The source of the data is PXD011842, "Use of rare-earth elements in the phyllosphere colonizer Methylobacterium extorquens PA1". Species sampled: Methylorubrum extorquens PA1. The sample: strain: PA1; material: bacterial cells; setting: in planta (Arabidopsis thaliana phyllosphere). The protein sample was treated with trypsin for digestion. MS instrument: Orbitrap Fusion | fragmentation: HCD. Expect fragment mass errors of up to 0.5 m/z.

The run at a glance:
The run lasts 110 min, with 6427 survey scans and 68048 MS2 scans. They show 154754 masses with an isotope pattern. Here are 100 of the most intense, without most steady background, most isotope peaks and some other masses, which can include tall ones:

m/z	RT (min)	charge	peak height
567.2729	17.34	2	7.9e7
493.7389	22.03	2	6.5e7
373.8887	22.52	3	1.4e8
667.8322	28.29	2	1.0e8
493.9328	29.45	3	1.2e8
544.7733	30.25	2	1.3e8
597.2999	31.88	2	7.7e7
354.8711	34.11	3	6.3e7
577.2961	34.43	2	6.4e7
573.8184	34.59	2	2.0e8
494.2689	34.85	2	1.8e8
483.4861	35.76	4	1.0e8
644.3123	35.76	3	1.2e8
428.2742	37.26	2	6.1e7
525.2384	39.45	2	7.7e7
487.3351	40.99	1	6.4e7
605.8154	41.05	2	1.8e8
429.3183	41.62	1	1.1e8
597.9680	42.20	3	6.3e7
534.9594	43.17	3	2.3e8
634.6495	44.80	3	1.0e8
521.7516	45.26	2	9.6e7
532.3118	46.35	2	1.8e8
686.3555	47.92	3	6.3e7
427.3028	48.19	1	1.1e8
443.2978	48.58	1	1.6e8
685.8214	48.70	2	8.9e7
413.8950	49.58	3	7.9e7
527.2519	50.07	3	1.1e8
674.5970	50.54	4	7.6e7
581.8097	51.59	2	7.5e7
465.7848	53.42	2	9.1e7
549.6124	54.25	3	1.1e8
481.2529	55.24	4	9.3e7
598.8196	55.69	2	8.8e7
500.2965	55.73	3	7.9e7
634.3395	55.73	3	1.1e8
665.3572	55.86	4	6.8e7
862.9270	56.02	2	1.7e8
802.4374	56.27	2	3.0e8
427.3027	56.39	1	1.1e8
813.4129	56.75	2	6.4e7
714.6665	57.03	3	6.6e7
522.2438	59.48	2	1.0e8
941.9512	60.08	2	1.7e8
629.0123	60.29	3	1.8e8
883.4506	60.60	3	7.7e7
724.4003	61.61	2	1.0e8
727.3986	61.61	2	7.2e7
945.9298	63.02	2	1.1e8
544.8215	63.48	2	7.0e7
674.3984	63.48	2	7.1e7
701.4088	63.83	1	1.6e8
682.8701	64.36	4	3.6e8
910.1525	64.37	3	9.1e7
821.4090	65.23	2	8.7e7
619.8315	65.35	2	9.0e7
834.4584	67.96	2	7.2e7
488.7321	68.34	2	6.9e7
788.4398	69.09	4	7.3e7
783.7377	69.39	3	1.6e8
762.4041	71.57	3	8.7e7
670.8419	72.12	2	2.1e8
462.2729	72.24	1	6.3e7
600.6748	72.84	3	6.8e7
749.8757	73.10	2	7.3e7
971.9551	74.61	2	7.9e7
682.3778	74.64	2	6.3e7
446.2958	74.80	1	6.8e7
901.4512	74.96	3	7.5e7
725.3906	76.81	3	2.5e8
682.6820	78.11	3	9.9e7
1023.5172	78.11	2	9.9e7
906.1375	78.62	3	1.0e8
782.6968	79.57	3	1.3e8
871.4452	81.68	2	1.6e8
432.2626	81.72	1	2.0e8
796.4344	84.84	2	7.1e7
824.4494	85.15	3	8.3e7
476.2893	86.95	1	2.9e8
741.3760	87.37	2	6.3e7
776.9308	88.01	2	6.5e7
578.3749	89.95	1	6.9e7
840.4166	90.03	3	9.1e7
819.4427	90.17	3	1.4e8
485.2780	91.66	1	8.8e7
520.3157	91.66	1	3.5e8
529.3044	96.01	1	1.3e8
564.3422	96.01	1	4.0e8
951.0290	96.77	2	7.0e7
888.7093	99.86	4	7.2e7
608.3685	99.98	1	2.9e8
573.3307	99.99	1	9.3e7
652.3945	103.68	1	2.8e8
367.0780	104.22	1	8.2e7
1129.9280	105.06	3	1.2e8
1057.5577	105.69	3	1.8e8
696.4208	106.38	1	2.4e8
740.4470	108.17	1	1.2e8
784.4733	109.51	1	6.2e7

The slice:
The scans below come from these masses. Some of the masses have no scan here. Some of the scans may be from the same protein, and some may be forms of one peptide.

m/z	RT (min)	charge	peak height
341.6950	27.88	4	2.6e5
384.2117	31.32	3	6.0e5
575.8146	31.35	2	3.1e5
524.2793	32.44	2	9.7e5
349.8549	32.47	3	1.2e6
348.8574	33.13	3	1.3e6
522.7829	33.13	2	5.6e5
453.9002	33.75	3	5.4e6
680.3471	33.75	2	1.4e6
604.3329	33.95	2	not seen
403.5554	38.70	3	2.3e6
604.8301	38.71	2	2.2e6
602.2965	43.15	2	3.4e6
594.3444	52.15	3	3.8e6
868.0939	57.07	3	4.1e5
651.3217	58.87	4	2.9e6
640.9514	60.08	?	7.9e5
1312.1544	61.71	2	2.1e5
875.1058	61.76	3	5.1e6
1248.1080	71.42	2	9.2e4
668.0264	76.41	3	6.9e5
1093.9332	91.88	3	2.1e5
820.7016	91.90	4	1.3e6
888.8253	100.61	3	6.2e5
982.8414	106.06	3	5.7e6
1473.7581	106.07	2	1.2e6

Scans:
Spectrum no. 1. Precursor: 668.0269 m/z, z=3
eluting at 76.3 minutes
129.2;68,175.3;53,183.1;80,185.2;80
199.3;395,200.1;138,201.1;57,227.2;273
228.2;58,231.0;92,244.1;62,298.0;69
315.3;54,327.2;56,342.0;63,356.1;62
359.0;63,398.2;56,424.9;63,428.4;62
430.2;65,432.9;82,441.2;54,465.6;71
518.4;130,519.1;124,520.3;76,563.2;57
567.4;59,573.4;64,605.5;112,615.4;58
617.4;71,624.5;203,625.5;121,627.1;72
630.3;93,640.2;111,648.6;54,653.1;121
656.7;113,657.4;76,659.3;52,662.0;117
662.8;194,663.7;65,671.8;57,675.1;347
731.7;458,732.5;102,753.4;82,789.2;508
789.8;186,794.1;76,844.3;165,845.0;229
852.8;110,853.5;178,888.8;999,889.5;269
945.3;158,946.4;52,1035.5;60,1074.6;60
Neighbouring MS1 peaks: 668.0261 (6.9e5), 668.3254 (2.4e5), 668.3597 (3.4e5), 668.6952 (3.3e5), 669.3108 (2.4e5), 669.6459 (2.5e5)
Assignment: ILAQDITPDYLADLERR
Chance of being right: 99%
Alternative assignments: none found
Annotated peaks: 175.3 -> y1 | 199.3 -> a2 | 227.2 -> b2 | 231.0 -> y3^2 | 518.4 -> y8^2 | 573.4 -> y4 | 624.5 -> y10^2 | 662.0 -> prec-H2O^3 | 675.1 -> y11^2 | 731.7 -> y12^2 | 789.2 -> y13^2 | 852.8 -> y14^2 | 888.8 -> y15^2 | 945.3 -> y16^2 | 1035.5 -> y8

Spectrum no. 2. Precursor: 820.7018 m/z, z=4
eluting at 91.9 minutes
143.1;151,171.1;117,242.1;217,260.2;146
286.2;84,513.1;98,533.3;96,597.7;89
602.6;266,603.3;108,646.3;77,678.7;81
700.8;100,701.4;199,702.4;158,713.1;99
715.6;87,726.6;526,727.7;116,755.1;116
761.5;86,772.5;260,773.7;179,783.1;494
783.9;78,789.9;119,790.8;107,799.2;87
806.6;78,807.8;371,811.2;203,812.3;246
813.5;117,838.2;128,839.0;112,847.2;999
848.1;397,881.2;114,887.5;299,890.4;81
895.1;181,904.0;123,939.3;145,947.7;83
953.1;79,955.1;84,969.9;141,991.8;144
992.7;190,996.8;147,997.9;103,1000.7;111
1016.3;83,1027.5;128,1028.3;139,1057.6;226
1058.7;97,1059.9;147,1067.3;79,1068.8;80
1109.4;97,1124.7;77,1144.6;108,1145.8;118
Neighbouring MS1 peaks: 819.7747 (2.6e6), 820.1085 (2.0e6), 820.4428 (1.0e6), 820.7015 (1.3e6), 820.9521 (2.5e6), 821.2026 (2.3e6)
Assignment: IASESKRPGLILADIQLADGSSGLDAVNDLLK
Chance of being right: 90%
Alternative assignments: none found
Annotated peaks: 260.2 -> y2 | 701.4 -> y6 | 726.6 -> b14^2 | 772.5 -> y7 or b7 | 783.1 -> b15^2 | 847.2 -> b16^2 | 887.5 -> y8 | 939.3 -> b18^2 | 996.8 -> b19^2 | 1000.7 -> y9 | 1016.3 -> b20-H2O^2 | 1057.6 -> y10 | 1058.7 -> y10 M+1 | 1068.8 -> b21^2 | 1124.7 -> a11 | 1144.6 -> y11

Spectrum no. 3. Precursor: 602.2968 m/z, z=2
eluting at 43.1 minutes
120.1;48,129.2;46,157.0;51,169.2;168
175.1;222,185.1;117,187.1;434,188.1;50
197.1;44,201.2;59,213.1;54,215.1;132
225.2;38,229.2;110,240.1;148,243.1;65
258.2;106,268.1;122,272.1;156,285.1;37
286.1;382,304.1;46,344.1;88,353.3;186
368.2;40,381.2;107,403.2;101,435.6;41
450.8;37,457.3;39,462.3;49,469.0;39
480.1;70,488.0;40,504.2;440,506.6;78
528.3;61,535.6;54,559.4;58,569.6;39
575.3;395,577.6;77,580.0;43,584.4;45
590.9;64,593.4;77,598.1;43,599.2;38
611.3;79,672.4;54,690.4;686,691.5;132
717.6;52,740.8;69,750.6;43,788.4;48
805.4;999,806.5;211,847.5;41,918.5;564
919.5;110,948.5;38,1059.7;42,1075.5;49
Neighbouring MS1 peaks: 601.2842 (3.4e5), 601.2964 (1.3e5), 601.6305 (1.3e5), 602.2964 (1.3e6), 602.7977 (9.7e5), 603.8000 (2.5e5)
Assignment: EGVLDDATVER
Chance of being right: 99%
Alternative assignments: none found
Annotated peaks: 157.0 -> y1-H2O | 169.2 -> b2-H2O | 175.1 -> y1 | 187.1 -> b2 | 258.2 -> a3 | 268.1 -> b3-H2O | 286.1 -> b3 | 304.1 -> y2 | 381.2 -> b4-H2O | 403.2 -> y3 | 504.2 -> y4 | 575.3 -> y5 | 593.4 -> prec-H2O^2 | 611.3 -> b6-H2O | 690.4 -> y6 | 691.5 -> y6 M+1 | 788.4 -> y7-NH3 | 805.4 -> y7 | 806.5 -> y7 M+1 | 918.5 -> y8 | 919.5 -> y8 M+1

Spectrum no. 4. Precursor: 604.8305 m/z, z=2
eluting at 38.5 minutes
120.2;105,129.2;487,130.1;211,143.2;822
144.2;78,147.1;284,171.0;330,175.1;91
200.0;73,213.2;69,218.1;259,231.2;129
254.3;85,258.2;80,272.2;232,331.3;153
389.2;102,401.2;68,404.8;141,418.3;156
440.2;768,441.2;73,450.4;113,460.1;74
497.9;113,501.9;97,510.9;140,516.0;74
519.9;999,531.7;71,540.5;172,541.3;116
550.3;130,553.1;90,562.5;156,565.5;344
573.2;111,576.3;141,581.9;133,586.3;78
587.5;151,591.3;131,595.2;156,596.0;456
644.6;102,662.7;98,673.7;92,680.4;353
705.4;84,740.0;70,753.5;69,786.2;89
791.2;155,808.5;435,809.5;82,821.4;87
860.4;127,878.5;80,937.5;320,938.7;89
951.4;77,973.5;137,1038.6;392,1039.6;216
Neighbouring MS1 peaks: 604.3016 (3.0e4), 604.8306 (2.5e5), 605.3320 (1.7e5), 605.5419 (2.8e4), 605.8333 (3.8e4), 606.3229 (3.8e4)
Assignment: GITEKDFSLAK
Chance of being right: 99%
Alternative assignments: none found
Annotated peaks: 120.2 -> imm F | 129.2 -> y1-H2O | 143.2 -> a2 | 147.1 -> y1 | 171.0 -> b2 | 200.0 -> y2-H2O | 218.1 -> y2 | 254.3 -> b3-H2O | 272.2 -> b3 | 331.3 -> y3 | 404.8 -> y7^2 | 418.3 -> y4 | 440.2 -> b8^2 | 519.9 -> y9^2 | 565.5 -> y5 | 576.3 -> y10^2 | 596.0 -> prec-H2O^2 | 680.4 -> y6 | 808.5 -> y7 | 809.5 -> y7 M+1 | 860.4 -> b8-H2O | 878.5 -> b8 | 937.5 -> y8 | 973.5 -> b9-H2O | 1038.6 -> y9 | 1039.6 -> y9 M+1

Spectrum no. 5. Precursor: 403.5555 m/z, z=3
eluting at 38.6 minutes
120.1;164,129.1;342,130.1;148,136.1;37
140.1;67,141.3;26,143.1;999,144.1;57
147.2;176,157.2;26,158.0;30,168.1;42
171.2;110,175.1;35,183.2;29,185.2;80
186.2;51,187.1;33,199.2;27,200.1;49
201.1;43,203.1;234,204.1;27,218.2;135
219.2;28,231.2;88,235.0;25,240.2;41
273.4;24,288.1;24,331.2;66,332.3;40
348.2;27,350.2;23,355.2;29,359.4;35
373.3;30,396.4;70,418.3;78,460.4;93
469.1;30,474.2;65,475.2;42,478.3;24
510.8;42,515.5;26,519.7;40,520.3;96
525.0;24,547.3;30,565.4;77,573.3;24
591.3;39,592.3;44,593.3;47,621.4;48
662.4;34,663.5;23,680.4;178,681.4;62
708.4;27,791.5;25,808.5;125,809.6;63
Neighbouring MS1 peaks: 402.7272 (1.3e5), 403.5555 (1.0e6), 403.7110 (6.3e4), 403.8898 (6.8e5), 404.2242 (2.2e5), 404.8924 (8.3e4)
The same neutral mass as scan 4, at another charge and at about the same time. Shared peaks include that scan's b2, y1, y2, y3, y4, y5, y6 and y7.
Assignment: GITEKDFSLAK
Chance of being right: 99%
Alternative assignments: none found
Annotated peaks: 120.1 -> imm F | 129.1 -> y1-H2O | 143.1 -> a2 | 147.2 -> y1 | 171.2 -> b2 | 218.2 -> y2 | 331.2 -> y3 | 418.3 -> y4 | 460.4 -> y8-H2O^2 | 565.4 -> y5 | 680.4 -> y6 | 681.4 -> y6 M+1 | 808.5 -> y7 | 809.6 -> y7 M+1

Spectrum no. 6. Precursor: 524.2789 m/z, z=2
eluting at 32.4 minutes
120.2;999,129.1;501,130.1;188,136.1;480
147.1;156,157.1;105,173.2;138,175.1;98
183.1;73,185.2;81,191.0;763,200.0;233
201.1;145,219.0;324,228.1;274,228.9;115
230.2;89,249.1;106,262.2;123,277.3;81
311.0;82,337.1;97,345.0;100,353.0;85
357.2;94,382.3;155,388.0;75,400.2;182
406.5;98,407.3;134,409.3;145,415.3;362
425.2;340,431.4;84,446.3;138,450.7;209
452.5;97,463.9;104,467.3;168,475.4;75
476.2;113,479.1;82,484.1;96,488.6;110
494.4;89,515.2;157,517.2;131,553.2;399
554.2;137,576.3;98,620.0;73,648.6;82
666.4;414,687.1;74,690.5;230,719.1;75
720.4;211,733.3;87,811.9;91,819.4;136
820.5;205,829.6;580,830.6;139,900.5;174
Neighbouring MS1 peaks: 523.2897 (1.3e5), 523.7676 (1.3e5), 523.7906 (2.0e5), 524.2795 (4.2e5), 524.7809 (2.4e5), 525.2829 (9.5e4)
Assignment: FAYIKYDK
Chance of being right: 99%
Alternative assignments: none found
Annotated peaks: 129.1 -> y1-H2O | 136.1 -> imm Y | 147.1 -> y1 | 191.0 -> a2 | 219.0 -> b2 | 262.2 -> y2 | 277.3 -> y4^2 | 382.3 -> b3 | 415.3 -> y6^2 | 425.2 -> y3 | 515.2 -> prec-H2O^2 | 553.2 -> y4 | 554.2 -> y4 M+1 | 666.4 -> y5 | 829.6 -> y6 | 830.6 -> y6 M+1 | 900.5 -> y7

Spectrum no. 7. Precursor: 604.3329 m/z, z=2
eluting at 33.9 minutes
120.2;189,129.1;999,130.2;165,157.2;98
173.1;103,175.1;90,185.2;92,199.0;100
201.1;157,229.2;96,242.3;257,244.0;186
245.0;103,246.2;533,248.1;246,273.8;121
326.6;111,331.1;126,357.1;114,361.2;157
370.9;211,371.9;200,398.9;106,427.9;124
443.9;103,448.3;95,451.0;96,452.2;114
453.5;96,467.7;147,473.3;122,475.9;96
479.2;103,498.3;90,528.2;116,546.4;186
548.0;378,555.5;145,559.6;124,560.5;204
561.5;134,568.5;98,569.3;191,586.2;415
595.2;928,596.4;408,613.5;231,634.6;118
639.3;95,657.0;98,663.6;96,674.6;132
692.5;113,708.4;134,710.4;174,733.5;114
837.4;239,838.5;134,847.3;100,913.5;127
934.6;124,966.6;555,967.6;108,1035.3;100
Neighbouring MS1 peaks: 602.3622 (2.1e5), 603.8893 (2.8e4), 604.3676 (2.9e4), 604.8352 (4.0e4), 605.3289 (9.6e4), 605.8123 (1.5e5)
Assignment: LKEELPHWR
Chance of being right: 99%
Alternative assignments: none found
Annotated peaks: 157.2 -> y1-H2O | 175.1 -> y1 | 242.3 -> b2 | 361.2 -> y2 | 498.3 -> y3 | 548.0 -> y8^2 | 613.5 -> b5 | 692.5 -> b6-H2O | 708.4 -> y5 | 710.4 -> b6 | 837.4 -> y6 | 838.5 -> y6 M+1 | 966.6 -> y7 | 967.6 -> y7 M+1

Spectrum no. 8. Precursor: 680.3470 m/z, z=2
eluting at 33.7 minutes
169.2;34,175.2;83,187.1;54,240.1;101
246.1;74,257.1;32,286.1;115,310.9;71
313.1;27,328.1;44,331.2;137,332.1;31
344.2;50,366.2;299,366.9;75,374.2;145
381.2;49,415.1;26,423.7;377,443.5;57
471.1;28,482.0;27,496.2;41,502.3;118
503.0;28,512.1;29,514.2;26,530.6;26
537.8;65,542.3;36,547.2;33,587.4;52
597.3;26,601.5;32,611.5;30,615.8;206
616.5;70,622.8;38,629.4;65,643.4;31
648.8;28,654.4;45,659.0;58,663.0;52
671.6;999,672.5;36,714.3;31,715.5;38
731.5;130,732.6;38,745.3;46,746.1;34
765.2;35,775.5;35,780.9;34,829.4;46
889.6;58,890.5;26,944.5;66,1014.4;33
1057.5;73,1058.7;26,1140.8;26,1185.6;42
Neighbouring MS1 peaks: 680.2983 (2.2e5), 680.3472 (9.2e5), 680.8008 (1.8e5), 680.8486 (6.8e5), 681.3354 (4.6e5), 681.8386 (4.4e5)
Against scan 3, this peptide measures about 156.10 Da heavier. Recurring here: that scan's b2, b3 and y1. Shifted by that mass: scan 3's y5 to 731.5 (y6 here).
Assignment: EGVLDDATVERR
Chance of being right: 99%
Alternative assignments: none found
Annotated peaks: 169.2 -> b2-H2O | 175.2 -> y1 | 187.1 -> b2 | 286.1 -> b3 | 331.2 -> y2 | 366.2 -> y6^2 | 423.7 -> y7^2 | 514.2 -> b5 | 537.8 -> y9^2 | 542.3 -> y4-NH3 | 587.4 -> y10^2 | 615.8 -> y11^2 | 629.4 -> b6 | 643.4 -> y5-NH3 | 671.6 -> prec-H2O^2 | 731.5 -> y6 | 732.6 -> y6 M+1 | 829.4 -> y7-NH3 | 944.5 -> y8-NH3 | 1057.5 -> y9-NH3 | 1058.7 -> y9-NH3 M+1 | 1185.6 -> b11

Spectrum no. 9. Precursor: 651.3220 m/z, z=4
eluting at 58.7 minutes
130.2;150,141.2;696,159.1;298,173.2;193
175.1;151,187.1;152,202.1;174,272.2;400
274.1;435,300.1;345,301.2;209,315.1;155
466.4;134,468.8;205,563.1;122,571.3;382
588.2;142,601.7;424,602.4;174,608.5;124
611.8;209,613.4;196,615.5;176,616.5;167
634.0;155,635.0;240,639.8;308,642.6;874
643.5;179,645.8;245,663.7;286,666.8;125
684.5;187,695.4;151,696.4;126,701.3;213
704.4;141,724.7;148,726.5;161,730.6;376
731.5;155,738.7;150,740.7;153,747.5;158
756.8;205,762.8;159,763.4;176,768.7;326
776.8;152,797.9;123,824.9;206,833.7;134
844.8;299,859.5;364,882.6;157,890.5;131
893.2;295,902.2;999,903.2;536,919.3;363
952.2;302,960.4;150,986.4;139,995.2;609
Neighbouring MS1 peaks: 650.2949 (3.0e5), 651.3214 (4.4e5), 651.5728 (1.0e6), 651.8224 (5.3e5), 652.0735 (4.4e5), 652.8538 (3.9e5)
Assignment: IWNSLSVN[Deamidated]GHSDQVQHDLPAEVR
Chance of being right: 70%
Alternative assignments: IWNSLSVNGHSDQVQ[Deamidated]HDLPAEVR (15%); IWNSLSVNGHSDQ[Deamidated]VQHDLPAEVR (10%)
The site of the modification is ambiguous.
Annotated peaks for the first candidate: 159.1 -> imm W | 175.1 -> y1 | 272.2 -> a2 | 274.1 -> y2 | 300.1 -> b2 | 468.8 -> y8^2 | 571.3 -> y5 | 601.7 -> y16^3 | 684.5 -> y6 | 701.3 -> b6 | 730.6 -> y20^3 | 747.5 -> y13^2 | 768.7 -> y21^3 | 844.8 -> y15^2 | 902.2 -> y16^2 or b16^2 | 960.4 -> b17^2 | 995.2 -> y18^2

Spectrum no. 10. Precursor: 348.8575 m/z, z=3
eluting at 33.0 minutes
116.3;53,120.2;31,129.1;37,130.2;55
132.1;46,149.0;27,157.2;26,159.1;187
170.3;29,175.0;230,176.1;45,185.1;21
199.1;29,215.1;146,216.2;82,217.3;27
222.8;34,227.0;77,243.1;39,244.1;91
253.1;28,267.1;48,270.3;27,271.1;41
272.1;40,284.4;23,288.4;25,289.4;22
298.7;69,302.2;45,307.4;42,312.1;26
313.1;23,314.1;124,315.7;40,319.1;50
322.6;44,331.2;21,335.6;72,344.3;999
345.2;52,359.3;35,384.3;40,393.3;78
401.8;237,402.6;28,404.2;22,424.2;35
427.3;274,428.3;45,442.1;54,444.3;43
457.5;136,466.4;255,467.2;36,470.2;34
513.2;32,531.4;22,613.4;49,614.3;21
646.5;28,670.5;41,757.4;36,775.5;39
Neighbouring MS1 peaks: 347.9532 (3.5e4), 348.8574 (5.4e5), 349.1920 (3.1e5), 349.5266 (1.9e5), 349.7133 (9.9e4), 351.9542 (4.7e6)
Assignment: LEDGWIRR
Chance of being right: 99%
Alternative assignments: none found
Annotated peaks: 159.1 -> imm W | 175.0 -> y1 | 215.1 -> a2 | 243.1 -> b2 | 314.1 -> y2-NH3 | 331.2 -> y2 | 344.3 -> y5^2 | 401.8 -> y6^2 | 444.3 -> y3 | 457.5 -> y7-H2O^2 | 466.4 -> y7^2

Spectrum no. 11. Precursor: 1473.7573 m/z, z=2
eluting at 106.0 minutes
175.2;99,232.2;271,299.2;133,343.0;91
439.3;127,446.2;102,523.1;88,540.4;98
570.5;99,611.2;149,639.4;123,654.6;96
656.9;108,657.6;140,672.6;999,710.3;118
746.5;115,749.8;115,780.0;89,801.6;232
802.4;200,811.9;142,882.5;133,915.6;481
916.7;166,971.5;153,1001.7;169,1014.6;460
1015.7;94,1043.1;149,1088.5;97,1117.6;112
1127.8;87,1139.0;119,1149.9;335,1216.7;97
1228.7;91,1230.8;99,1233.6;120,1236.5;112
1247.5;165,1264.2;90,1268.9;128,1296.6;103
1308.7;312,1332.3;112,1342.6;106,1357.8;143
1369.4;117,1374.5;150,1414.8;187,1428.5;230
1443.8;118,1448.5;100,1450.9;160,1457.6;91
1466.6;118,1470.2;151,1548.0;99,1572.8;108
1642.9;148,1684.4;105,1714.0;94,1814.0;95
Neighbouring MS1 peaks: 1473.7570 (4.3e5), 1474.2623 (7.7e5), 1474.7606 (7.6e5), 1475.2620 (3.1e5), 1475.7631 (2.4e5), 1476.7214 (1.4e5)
Assignment: ALTGSQVAGDAYVAATLETLVNEPETLGR
Chance of being right: 99%
Alternative assignments: none found
Annotated peaks: 175.2 -> y1 | 232.2 -> y2 | 446.2 -> y4 | 540.4 -> b6-H2O | 639.4 -> b7-H2O | 657.6 -> b7 | 672.6 -> y6 | 801.6 -> y7 | 882.5 -> b10-H2O | 915.6 -> y8 | 916.7 -> y8 M+1 | 971.5 -> b11 | 1014.6 -> y9 | 1015.7 -> y9 M+1 | 1117.6 -> b12-NH3 | 1127.8 -> y10 | 1216.7 -> b13-NH3 | 1228.7 -> y11 | 1233.6 -> b13 | 1357.8 -> y12 | 1572.8 -> b17-NH3 | 1642.9 -> y15 | 1714.0 -> y16

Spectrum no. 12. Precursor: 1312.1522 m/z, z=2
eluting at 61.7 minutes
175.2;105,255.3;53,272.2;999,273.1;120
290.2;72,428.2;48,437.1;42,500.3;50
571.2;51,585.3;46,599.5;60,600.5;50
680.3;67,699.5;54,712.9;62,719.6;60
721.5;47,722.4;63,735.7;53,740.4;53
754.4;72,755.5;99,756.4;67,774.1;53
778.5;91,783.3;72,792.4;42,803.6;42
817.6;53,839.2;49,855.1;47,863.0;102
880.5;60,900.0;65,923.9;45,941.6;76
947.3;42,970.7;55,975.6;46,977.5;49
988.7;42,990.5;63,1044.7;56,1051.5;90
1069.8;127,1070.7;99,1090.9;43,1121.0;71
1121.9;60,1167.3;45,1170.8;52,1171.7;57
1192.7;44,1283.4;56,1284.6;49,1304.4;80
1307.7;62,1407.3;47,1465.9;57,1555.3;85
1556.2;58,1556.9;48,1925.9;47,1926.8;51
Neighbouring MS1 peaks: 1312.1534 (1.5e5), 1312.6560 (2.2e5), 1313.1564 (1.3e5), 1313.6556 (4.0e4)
Assignment: KIEEVVGWQPGTEGGALEGTPTDPR
Chance of being right: 90%
Alternative assignments: none found
Annotated peaks: 175.2 -> y1 | 255.3 -> y2-NH3 | 272.2 -> y2 | 500.3 -> b4 | 585.3 -> y5 | 599.5 -> b5 | 680.3 -> b6-H2O | 755.5 -> b7 | 941.6 -> b8 | 1051.5 -> b9-H2O | 1069.8 -> b9 | 1070.7 -> b9 M+1 | 1170.8 -> y12 | 1307.7 -> b12-NH3 | 1925.9 -> y19 | 1926.8 -> y19 M+1

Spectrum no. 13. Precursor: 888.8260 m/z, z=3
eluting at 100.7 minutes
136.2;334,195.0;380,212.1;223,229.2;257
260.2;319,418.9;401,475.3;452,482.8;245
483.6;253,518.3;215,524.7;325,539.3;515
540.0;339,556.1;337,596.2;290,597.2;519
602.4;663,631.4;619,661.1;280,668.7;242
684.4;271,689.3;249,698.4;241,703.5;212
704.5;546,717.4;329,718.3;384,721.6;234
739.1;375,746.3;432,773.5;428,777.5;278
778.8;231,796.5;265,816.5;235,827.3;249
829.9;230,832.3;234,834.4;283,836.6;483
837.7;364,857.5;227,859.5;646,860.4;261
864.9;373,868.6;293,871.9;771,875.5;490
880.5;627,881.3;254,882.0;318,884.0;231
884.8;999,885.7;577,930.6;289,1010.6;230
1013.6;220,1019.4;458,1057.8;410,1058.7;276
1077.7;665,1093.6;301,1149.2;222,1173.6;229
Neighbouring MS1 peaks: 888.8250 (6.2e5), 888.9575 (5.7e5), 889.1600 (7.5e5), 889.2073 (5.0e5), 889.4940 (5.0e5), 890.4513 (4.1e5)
Relative to scan 2, this peptide measures about 615.32 Da lighter. Shared peaks include scan 2's y2 and y10. Shifted by that mass, divided by the ion's charge: that scan's b14^2 to 418.9 (b8^2 here), b15^2 to 475.3 (b9^2 here), b16^2 to 539.3 (b10^2 here), b18^2 to 631.4 (b12^2 here), b19^2 to 689.3 (b13^2 here).
Assignment: RPGLILADIQLADGSSGLDAVNDLLK
Chance of being right: 90%
Alternative assignments: none found
Annotated peaks: 260.2 -> y2 | 418.9 -> b8^2 | 475.3 -> b9^2 | 539.3 -> b10^2 | 596.2 -> b11^2 | 602.4 -> y5 | 631.4 -> b12^2 | 684.4 -> y6-NH3 | 689.3 -> b13^2 | 703.5 -> b7-H2O | 717.4 -> b14^2 | 721.6 -> b7 | 836.6 -> b8 | 1057.8 -> y10 | 1058.7 -> y10 M+1 | 1077.7 -> b10

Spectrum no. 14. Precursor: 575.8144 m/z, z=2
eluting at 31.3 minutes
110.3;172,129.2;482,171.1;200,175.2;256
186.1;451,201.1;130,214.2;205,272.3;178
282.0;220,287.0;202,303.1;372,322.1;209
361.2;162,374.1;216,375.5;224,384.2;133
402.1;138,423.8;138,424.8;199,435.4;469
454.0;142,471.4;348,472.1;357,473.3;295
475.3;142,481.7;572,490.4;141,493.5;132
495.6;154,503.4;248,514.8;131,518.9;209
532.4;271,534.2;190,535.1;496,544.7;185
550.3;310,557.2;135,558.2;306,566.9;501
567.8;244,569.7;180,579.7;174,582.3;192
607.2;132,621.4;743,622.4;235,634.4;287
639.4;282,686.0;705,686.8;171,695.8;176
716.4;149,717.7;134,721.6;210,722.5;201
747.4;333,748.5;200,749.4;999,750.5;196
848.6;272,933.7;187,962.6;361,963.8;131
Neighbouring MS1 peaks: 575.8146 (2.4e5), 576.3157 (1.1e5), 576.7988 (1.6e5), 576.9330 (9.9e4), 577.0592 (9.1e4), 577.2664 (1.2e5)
Assignment: STNVKADLFR
Chance of being right: 99%
Alternative assignments: none found
Annotated peaks: 171.1 -> b2-H2O | 175.2 -> y1 | 303.1 -> b3 | 375.5 -> y6^2 | 384.2 -> b4-H2O | 402.1 -> b4 | 435.4 -> y3 | 481.7 -> y8^2 | 532.4 -> y9^2 or y4-H2O | 550.3 -> y4 | 566.9 -> prec-H2O^2 | 621.4 -> y5 | 622.4 -> y5 M+1 | 716.4 -> b7 | 749.4 -> y6 | 750.5 -> y6 M+1 | 848.6 -> y7 | 962.6 -> y8 | 963.8 -> y8 M+1

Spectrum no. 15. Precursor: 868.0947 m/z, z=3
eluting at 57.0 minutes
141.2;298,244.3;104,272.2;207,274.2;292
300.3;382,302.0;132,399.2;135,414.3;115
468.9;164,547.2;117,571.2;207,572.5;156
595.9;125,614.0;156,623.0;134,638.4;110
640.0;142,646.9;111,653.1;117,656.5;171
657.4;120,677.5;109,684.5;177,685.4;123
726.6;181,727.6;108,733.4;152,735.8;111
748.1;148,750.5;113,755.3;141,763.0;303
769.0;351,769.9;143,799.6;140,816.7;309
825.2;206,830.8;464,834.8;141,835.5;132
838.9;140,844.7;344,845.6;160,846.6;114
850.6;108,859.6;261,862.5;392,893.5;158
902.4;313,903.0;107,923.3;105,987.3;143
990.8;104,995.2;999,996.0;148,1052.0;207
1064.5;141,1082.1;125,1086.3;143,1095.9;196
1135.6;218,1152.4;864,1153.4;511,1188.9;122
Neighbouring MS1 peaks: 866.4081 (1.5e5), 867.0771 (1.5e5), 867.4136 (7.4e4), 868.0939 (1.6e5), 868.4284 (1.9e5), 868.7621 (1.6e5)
Assignment: IWNSLSVNGHSDQ[Deamidated]VQHDLPAEVR
Chance of being right: 50%
Alternative assignments: IWNSLSVN[Deamidated]GHSDQVQHDLPAEVR (45%)
The site of the modification is ambiguous.
Annotated peaks for the first candidate: 272.2 -> a2 | 274.2 -> y2 | 300.3 -> b2 | 414.3 -> b3 | 468.9 -> y8^2 | 571.2 -> y5 | 646.9 -> y11^2 or b12-H2O^2 | 684.5 -> y6 | 748.1 -> y13^2 | 799.6 -> y7 | 816.7 -> y14^2 | 830.8 -> y22^3 | 844.7 -> y15^2 | 862.5 -> prec-H2O^3 | 902.4 -> y16^2 or b16^2 | 995.2 -> y18^2 | 1052.0 -> y19^2 | 1064.5 -> y9 | 1152.4 -> y21^2

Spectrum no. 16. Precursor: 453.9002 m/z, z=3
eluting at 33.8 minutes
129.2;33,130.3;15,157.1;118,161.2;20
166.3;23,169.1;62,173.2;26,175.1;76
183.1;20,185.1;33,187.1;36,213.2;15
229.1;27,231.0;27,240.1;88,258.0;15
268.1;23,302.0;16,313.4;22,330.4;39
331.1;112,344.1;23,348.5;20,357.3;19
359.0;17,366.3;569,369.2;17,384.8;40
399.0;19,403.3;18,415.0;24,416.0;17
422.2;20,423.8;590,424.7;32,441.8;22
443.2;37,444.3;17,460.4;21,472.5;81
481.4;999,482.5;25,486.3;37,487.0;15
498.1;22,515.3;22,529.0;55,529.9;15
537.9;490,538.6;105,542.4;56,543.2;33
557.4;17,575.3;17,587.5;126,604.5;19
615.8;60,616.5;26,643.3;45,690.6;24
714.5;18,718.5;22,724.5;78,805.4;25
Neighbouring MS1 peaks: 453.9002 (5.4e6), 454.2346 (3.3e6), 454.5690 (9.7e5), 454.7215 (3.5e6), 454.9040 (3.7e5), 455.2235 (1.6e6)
Same neutral mass as scan 8, at another charge and at about the same time. Recurring here: that scan's b2, y1, y2, y6^2, y7^2, y9^2, y10^2 and y11^2.
Assignment: EGVLDDATVERR
Chance of being right: 99%
Alternative assignments: none found
Annotated peaks: 157.1 -> y1-H2O | 169.1 -> b2-H2O | 175.1 -> y1 | 187.1 -> b2 | 268.1 -> b3-H2O | 331.1 -> y2 | 366.3 -> y6^2 | 423.8 -> y7^2 | 443.2 -> y3-NH3 | 460.4 -> y3 | 472.5 -> y8-H2O^2 or y8-NH3^2 | 481.4 -> y8^2 | 515.3 -> b10^2 | 537.9 -> y9^2 | 587.5 -> y10^2 | 615.8 -> y11^2 | 643.3 -> y5-NH3

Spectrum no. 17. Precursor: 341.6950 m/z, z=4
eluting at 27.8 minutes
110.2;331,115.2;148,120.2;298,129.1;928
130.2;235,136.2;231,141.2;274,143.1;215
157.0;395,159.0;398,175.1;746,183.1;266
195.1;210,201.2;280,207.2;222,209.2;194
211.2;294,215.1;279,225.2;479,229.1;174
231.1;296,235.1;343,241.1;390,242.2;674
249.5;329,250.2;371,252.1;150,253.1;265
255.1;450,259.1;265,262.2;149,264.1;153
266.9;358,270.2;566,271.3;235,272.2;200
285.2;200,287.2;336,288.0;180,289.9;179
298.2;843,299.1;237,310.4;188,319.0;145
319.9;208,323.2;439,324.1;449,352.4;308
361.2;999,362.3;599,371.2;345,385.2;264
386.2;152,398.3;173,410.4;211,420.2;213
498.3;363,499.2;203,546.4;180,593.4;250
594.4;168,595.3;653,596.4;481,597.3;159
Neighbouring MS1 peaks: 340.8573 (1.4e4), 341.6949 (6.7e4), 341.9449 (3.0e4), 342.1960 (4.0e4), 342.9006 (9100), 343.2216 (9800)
Against scan 7, the neutral mass is about 156.10 Da heavier. The peaks in common include scan 7's y1, y2 and y3. Shifted by that mass: scan 7's b2 to 398.3 (b3 here).
Assignment: RLKEELPHWR
Chance of being right: 99%
Alternative assignments: none found
Annotated peaks: 110.2 -> imm H | 129.1 -> a1 | 159.0 -> imm W | 175.1 -> y1 | 242.2 -> a2 | 253.1 -> b2-NH3 | 270.2 -> b2 | 361.2 -> y2 | 385.2 -> b6^2 | 398.3 -> b3 | 498.3 -> y3 | 595.3 -> y4

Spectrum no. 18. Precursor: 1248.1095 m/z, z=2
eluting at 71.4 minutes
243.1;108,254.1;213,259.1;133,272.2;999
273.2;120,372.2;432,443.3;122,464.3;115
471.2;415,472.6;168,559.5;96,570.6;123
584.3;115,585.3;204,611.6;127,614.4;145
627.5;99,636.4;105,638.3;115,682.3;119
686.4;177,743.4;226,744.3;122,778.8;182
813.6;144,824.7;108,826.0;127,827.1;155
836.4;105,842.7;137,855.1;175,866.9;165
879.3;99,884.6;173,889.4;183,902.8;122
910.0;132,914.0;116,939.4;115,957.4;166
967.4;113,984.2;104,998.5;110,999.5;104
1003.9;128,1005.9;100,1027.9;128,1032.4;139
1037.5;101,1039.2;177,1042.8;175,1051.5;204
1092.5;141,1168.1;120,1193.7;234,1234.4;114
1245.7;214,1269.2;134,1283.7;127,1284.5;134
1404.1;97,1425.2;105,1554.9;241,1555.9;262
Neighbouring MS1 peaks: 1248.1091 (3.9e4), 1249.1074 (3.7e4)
Relative to scan 12, this peptide measures about 128.09 Da lighter. Recurring here: that scan's y2 and y5. Shifted by that mass: that scan's b4 to 372.2 (b3 here), b5 to 471.2 (b4 here), b7 to 627.5 (b6 here), b8 to 813.6 (b7 here).
Assignment: IEEVVGWQPGTEGGALEGTPTDPR
Chance of being right: 90%
Alternative assignments: none found
Annotated peaks: 243.1 -> b2 | 254.1 -> y2-H2O | 272.2 -> y2 | 372.2 -> b3 | 443.3 -> a4 | 471.2 -> b4 | 585.3 -> y5 | 627.5 -> b6 | 686.4 -> y6 | 743.4 -> y7 | 744.3 -> y7 M+1 | 813.6 -> b7 | 1554.9 -> y16 | 1555.9 -> y16 M+1

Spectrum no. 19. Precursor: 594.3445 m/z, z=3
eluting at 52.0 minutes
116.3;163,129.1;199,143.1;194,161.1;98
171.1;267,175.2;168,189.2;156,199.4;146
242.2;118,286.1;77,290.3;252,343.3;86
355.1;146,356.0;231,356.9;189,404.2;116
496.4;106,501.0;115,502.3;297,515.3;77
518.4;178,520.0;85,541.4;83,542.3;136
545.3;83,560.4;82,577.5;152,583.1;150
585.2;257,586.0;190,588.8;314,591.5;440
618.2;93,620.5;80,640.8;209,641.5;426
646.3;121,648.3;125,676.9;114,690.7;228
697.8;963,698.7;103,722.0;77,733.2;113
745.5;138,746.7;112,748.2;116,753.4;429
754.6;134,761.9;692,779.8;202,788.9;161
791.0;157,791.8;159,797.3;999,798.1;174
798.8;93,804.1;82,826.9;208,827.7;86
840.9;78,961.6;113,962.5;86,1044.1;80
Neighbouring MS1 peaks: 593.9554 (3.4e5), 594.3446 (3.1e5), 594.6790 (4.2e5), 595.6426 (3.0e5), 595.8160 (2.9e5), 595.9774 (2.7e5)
Assignment: STAQLVVQHLPYLRR
Chance of being right: 99%
Alternative assignments: none found
Annotated peaks: 161.1 -> a2 | 171.1 -> b2-H2O | 175.2 -> y1 | 189.2 -> b2 | 591.5 -> y9^2 | 640.8 -> y10^2 | 697.8 -> y11^2 | 761.9 -> y12^2 | 797.3 -> y13^2 | 804.1 -> b14^2

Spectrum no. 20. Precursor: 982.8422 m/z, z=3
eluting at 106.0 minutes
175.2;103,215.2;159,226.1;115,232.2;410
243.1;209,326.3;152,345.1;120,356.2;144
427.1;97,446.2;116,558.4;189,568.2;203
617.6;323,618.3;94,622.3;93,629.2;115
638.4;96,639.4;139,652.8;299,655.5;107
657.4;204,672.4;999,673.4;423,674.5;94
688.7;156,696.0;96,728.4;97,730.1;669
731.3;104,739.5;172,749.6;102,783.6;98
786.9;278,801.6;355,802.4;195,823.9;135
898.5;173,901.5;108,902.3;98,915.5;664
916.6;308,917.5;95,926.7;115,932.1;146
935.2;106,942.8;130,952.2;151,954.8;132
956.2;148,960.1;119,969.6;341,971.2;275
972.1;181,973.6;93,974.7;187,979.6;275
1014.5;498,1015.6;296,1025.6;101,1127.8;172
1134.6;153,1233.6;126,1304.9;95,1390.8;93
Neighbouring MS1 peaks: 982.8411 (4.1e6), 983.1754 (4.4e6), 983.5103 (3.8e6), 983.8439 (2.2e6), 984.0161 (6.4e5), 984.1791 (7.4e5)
The same neutral mass as scan 11, at another charge and at about the same time. Recurring here: scan 11's y1, y2, y4, y6, y7, y8, y9 and y10.
Assignment: ALTGSQVAGDAYVAATLETLVNEPETLGR
Chance of being right: 99%
Alternative assignments: none found
Annotated peaks: 175.2 -> y1 | 215.2 -> y2-NH3 | 232.2 -> y2 | 345.1 -> y3 | 446.2 -> y4 | 558.4 -> b6 | 617.6 -> b13^2 | 639.4 -> b7-H2O | 652.8 -> b14^2 | 657.4 -> b7 | 672.4 -> y6 | 673.4 -> y6 M+1 | 688.7 -> b15^2 | 728.4 -> b8 | 730.1 -> b16-H2O^2 | 801.6 -> y7 | 802.4 -> y7 M+1 | 901.5 -> b19-H2O^2 | 915.5 -> y8 | 916.6 -> y8 M+1 | 979.6 -> y18-H2O^2 | 1014.5 -> y9 | 1015.6 -> y9 M+1 | 1127.8 -> y10 | 1134.6 -> b12 | 1233.6 -> b13

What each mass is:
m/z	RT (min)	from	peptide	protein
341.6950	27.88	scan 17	RLKEELPHWR	4a-hydroxytetrahydrobiopterin dehydratase (A0A1S1PAU0)
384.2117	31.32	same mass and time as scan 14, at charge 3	STNVKADLFR	phyR
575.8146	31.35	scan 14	STNVKADLFR	phyR
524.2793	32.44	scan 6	FAYIKYDK	4a-hydroxytetrahydrobiopterin dehydratase (A0A1S1PAU0)
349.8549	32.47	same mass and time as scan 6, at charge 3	FAYIKYDK	4a-hydroxytetrahydrobiopterin dehydratase (A0A1S1PAU0)
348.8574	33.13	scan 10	LEDGWIRR	4a-hydroxytetrahydrobiopterin dehydratase (A0A1S1PAU0)
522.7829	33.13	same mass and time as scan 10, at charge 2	LEDGWIRR	4a-hydroxytetrahydrobiopterin dehydratase (A0A1S1PAU0)
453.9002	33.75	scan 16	EGVLDDATVERR	4a-hydroxytetrahydrobiopterin dehydratase (A0A1S1PAU0)
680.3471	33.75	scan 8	EGVLDDATVERR	4a-hydroxytetrahydrobiopterin dehydratase (A0A1S1PAU0)
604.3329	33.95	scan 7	LKEELPHWR	4a-hydroxytetrahydrobiopterin dehydratase (A0A1S1PAU0)
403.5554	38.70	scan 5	GITEKDFSLAK	4a-hydroxytetrahydrobiopterin dehydratase (A0A1S1PAU0)
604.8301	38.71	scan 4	GITEKDFSLAK	4a-hydroxytetrahydrobiopterin dehydratase (A0A1S1PAU0)
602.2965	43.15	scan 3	EGVLDDATVER	4a-hydroxytetrahydrobiopterin dehydratase (A0A1S1PAU0)
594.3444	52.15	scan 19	STAQLVVQHLPYLRR	phyR
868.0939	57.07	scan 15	IWNSLSVNGHSDQ[Deamidated]VQHDLPAEVR (site uncertain)	phyR
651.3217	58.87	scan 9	IWNSLSVN[Deamidated]GHSDQVQHDLPAEVR (site uncertain)	phyR
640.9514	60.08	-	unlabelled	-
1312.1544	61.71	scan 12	KIEEVVGWQPGTEGGALEGTPTDPR	4a-hydroxytetrahydrobiopterin dehydratase (A0A1S1PAU0)
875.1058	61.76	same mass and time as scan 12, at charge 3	KIEEVVGWQPGTEGGALEGTPTDPR	4a-hydroxytetrahydrobiopterin dehydratase (A0A1S1PAU0)
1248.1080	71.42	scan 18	IEEVVGWQPGTEGGALEGTPTDPR	4a-hydroxytetrahydrobiopterin dehydratase (A0A1S1PAU0)
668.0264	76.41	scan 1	ILAQDITPDYLADLERR	Methyltransferase type 11 (A0A1S1P0P1)
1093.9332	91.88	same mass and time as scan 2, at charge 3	IASESKRPGLILADIQLADGSSGLDAVNDLLK	phyR
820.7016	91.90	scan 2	IASESKRPGLILADIQLADGSSGLDAVNDLLK	phyR
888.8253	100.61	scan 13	RPGLILADIQLADGSSGLDAVNDLLK	phyR
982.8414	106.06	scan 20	ALTGSQVAGDAYVAATLETLVNEPETLGR	phyR
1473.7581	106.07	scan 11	ALTGSQVAGDAYVAATLETLVNEPETLGR	phyR

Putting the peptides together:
- Scans 2, 9, 11, 13, 14, 15, 19 and 20: 6 peptides of Regulatory protein PhyR (phyR, A0A1S1P885, Methylorubrum extorquens). These scans cover residues 2-16, 20-58, 63-85 and 177-208 of its 267 residues.
- Scans 3, 4, 5, 6, 7, 8, 10, 12, 16, 17 and 18: 9 peptides of 4a-hydroxytetrahydrobiopterin dehydratase (BK022_03775, A0A1S1PAU0, Methylorubrum extorquens). These scans cover residues 6-34 and 82-125 of its 125 residues.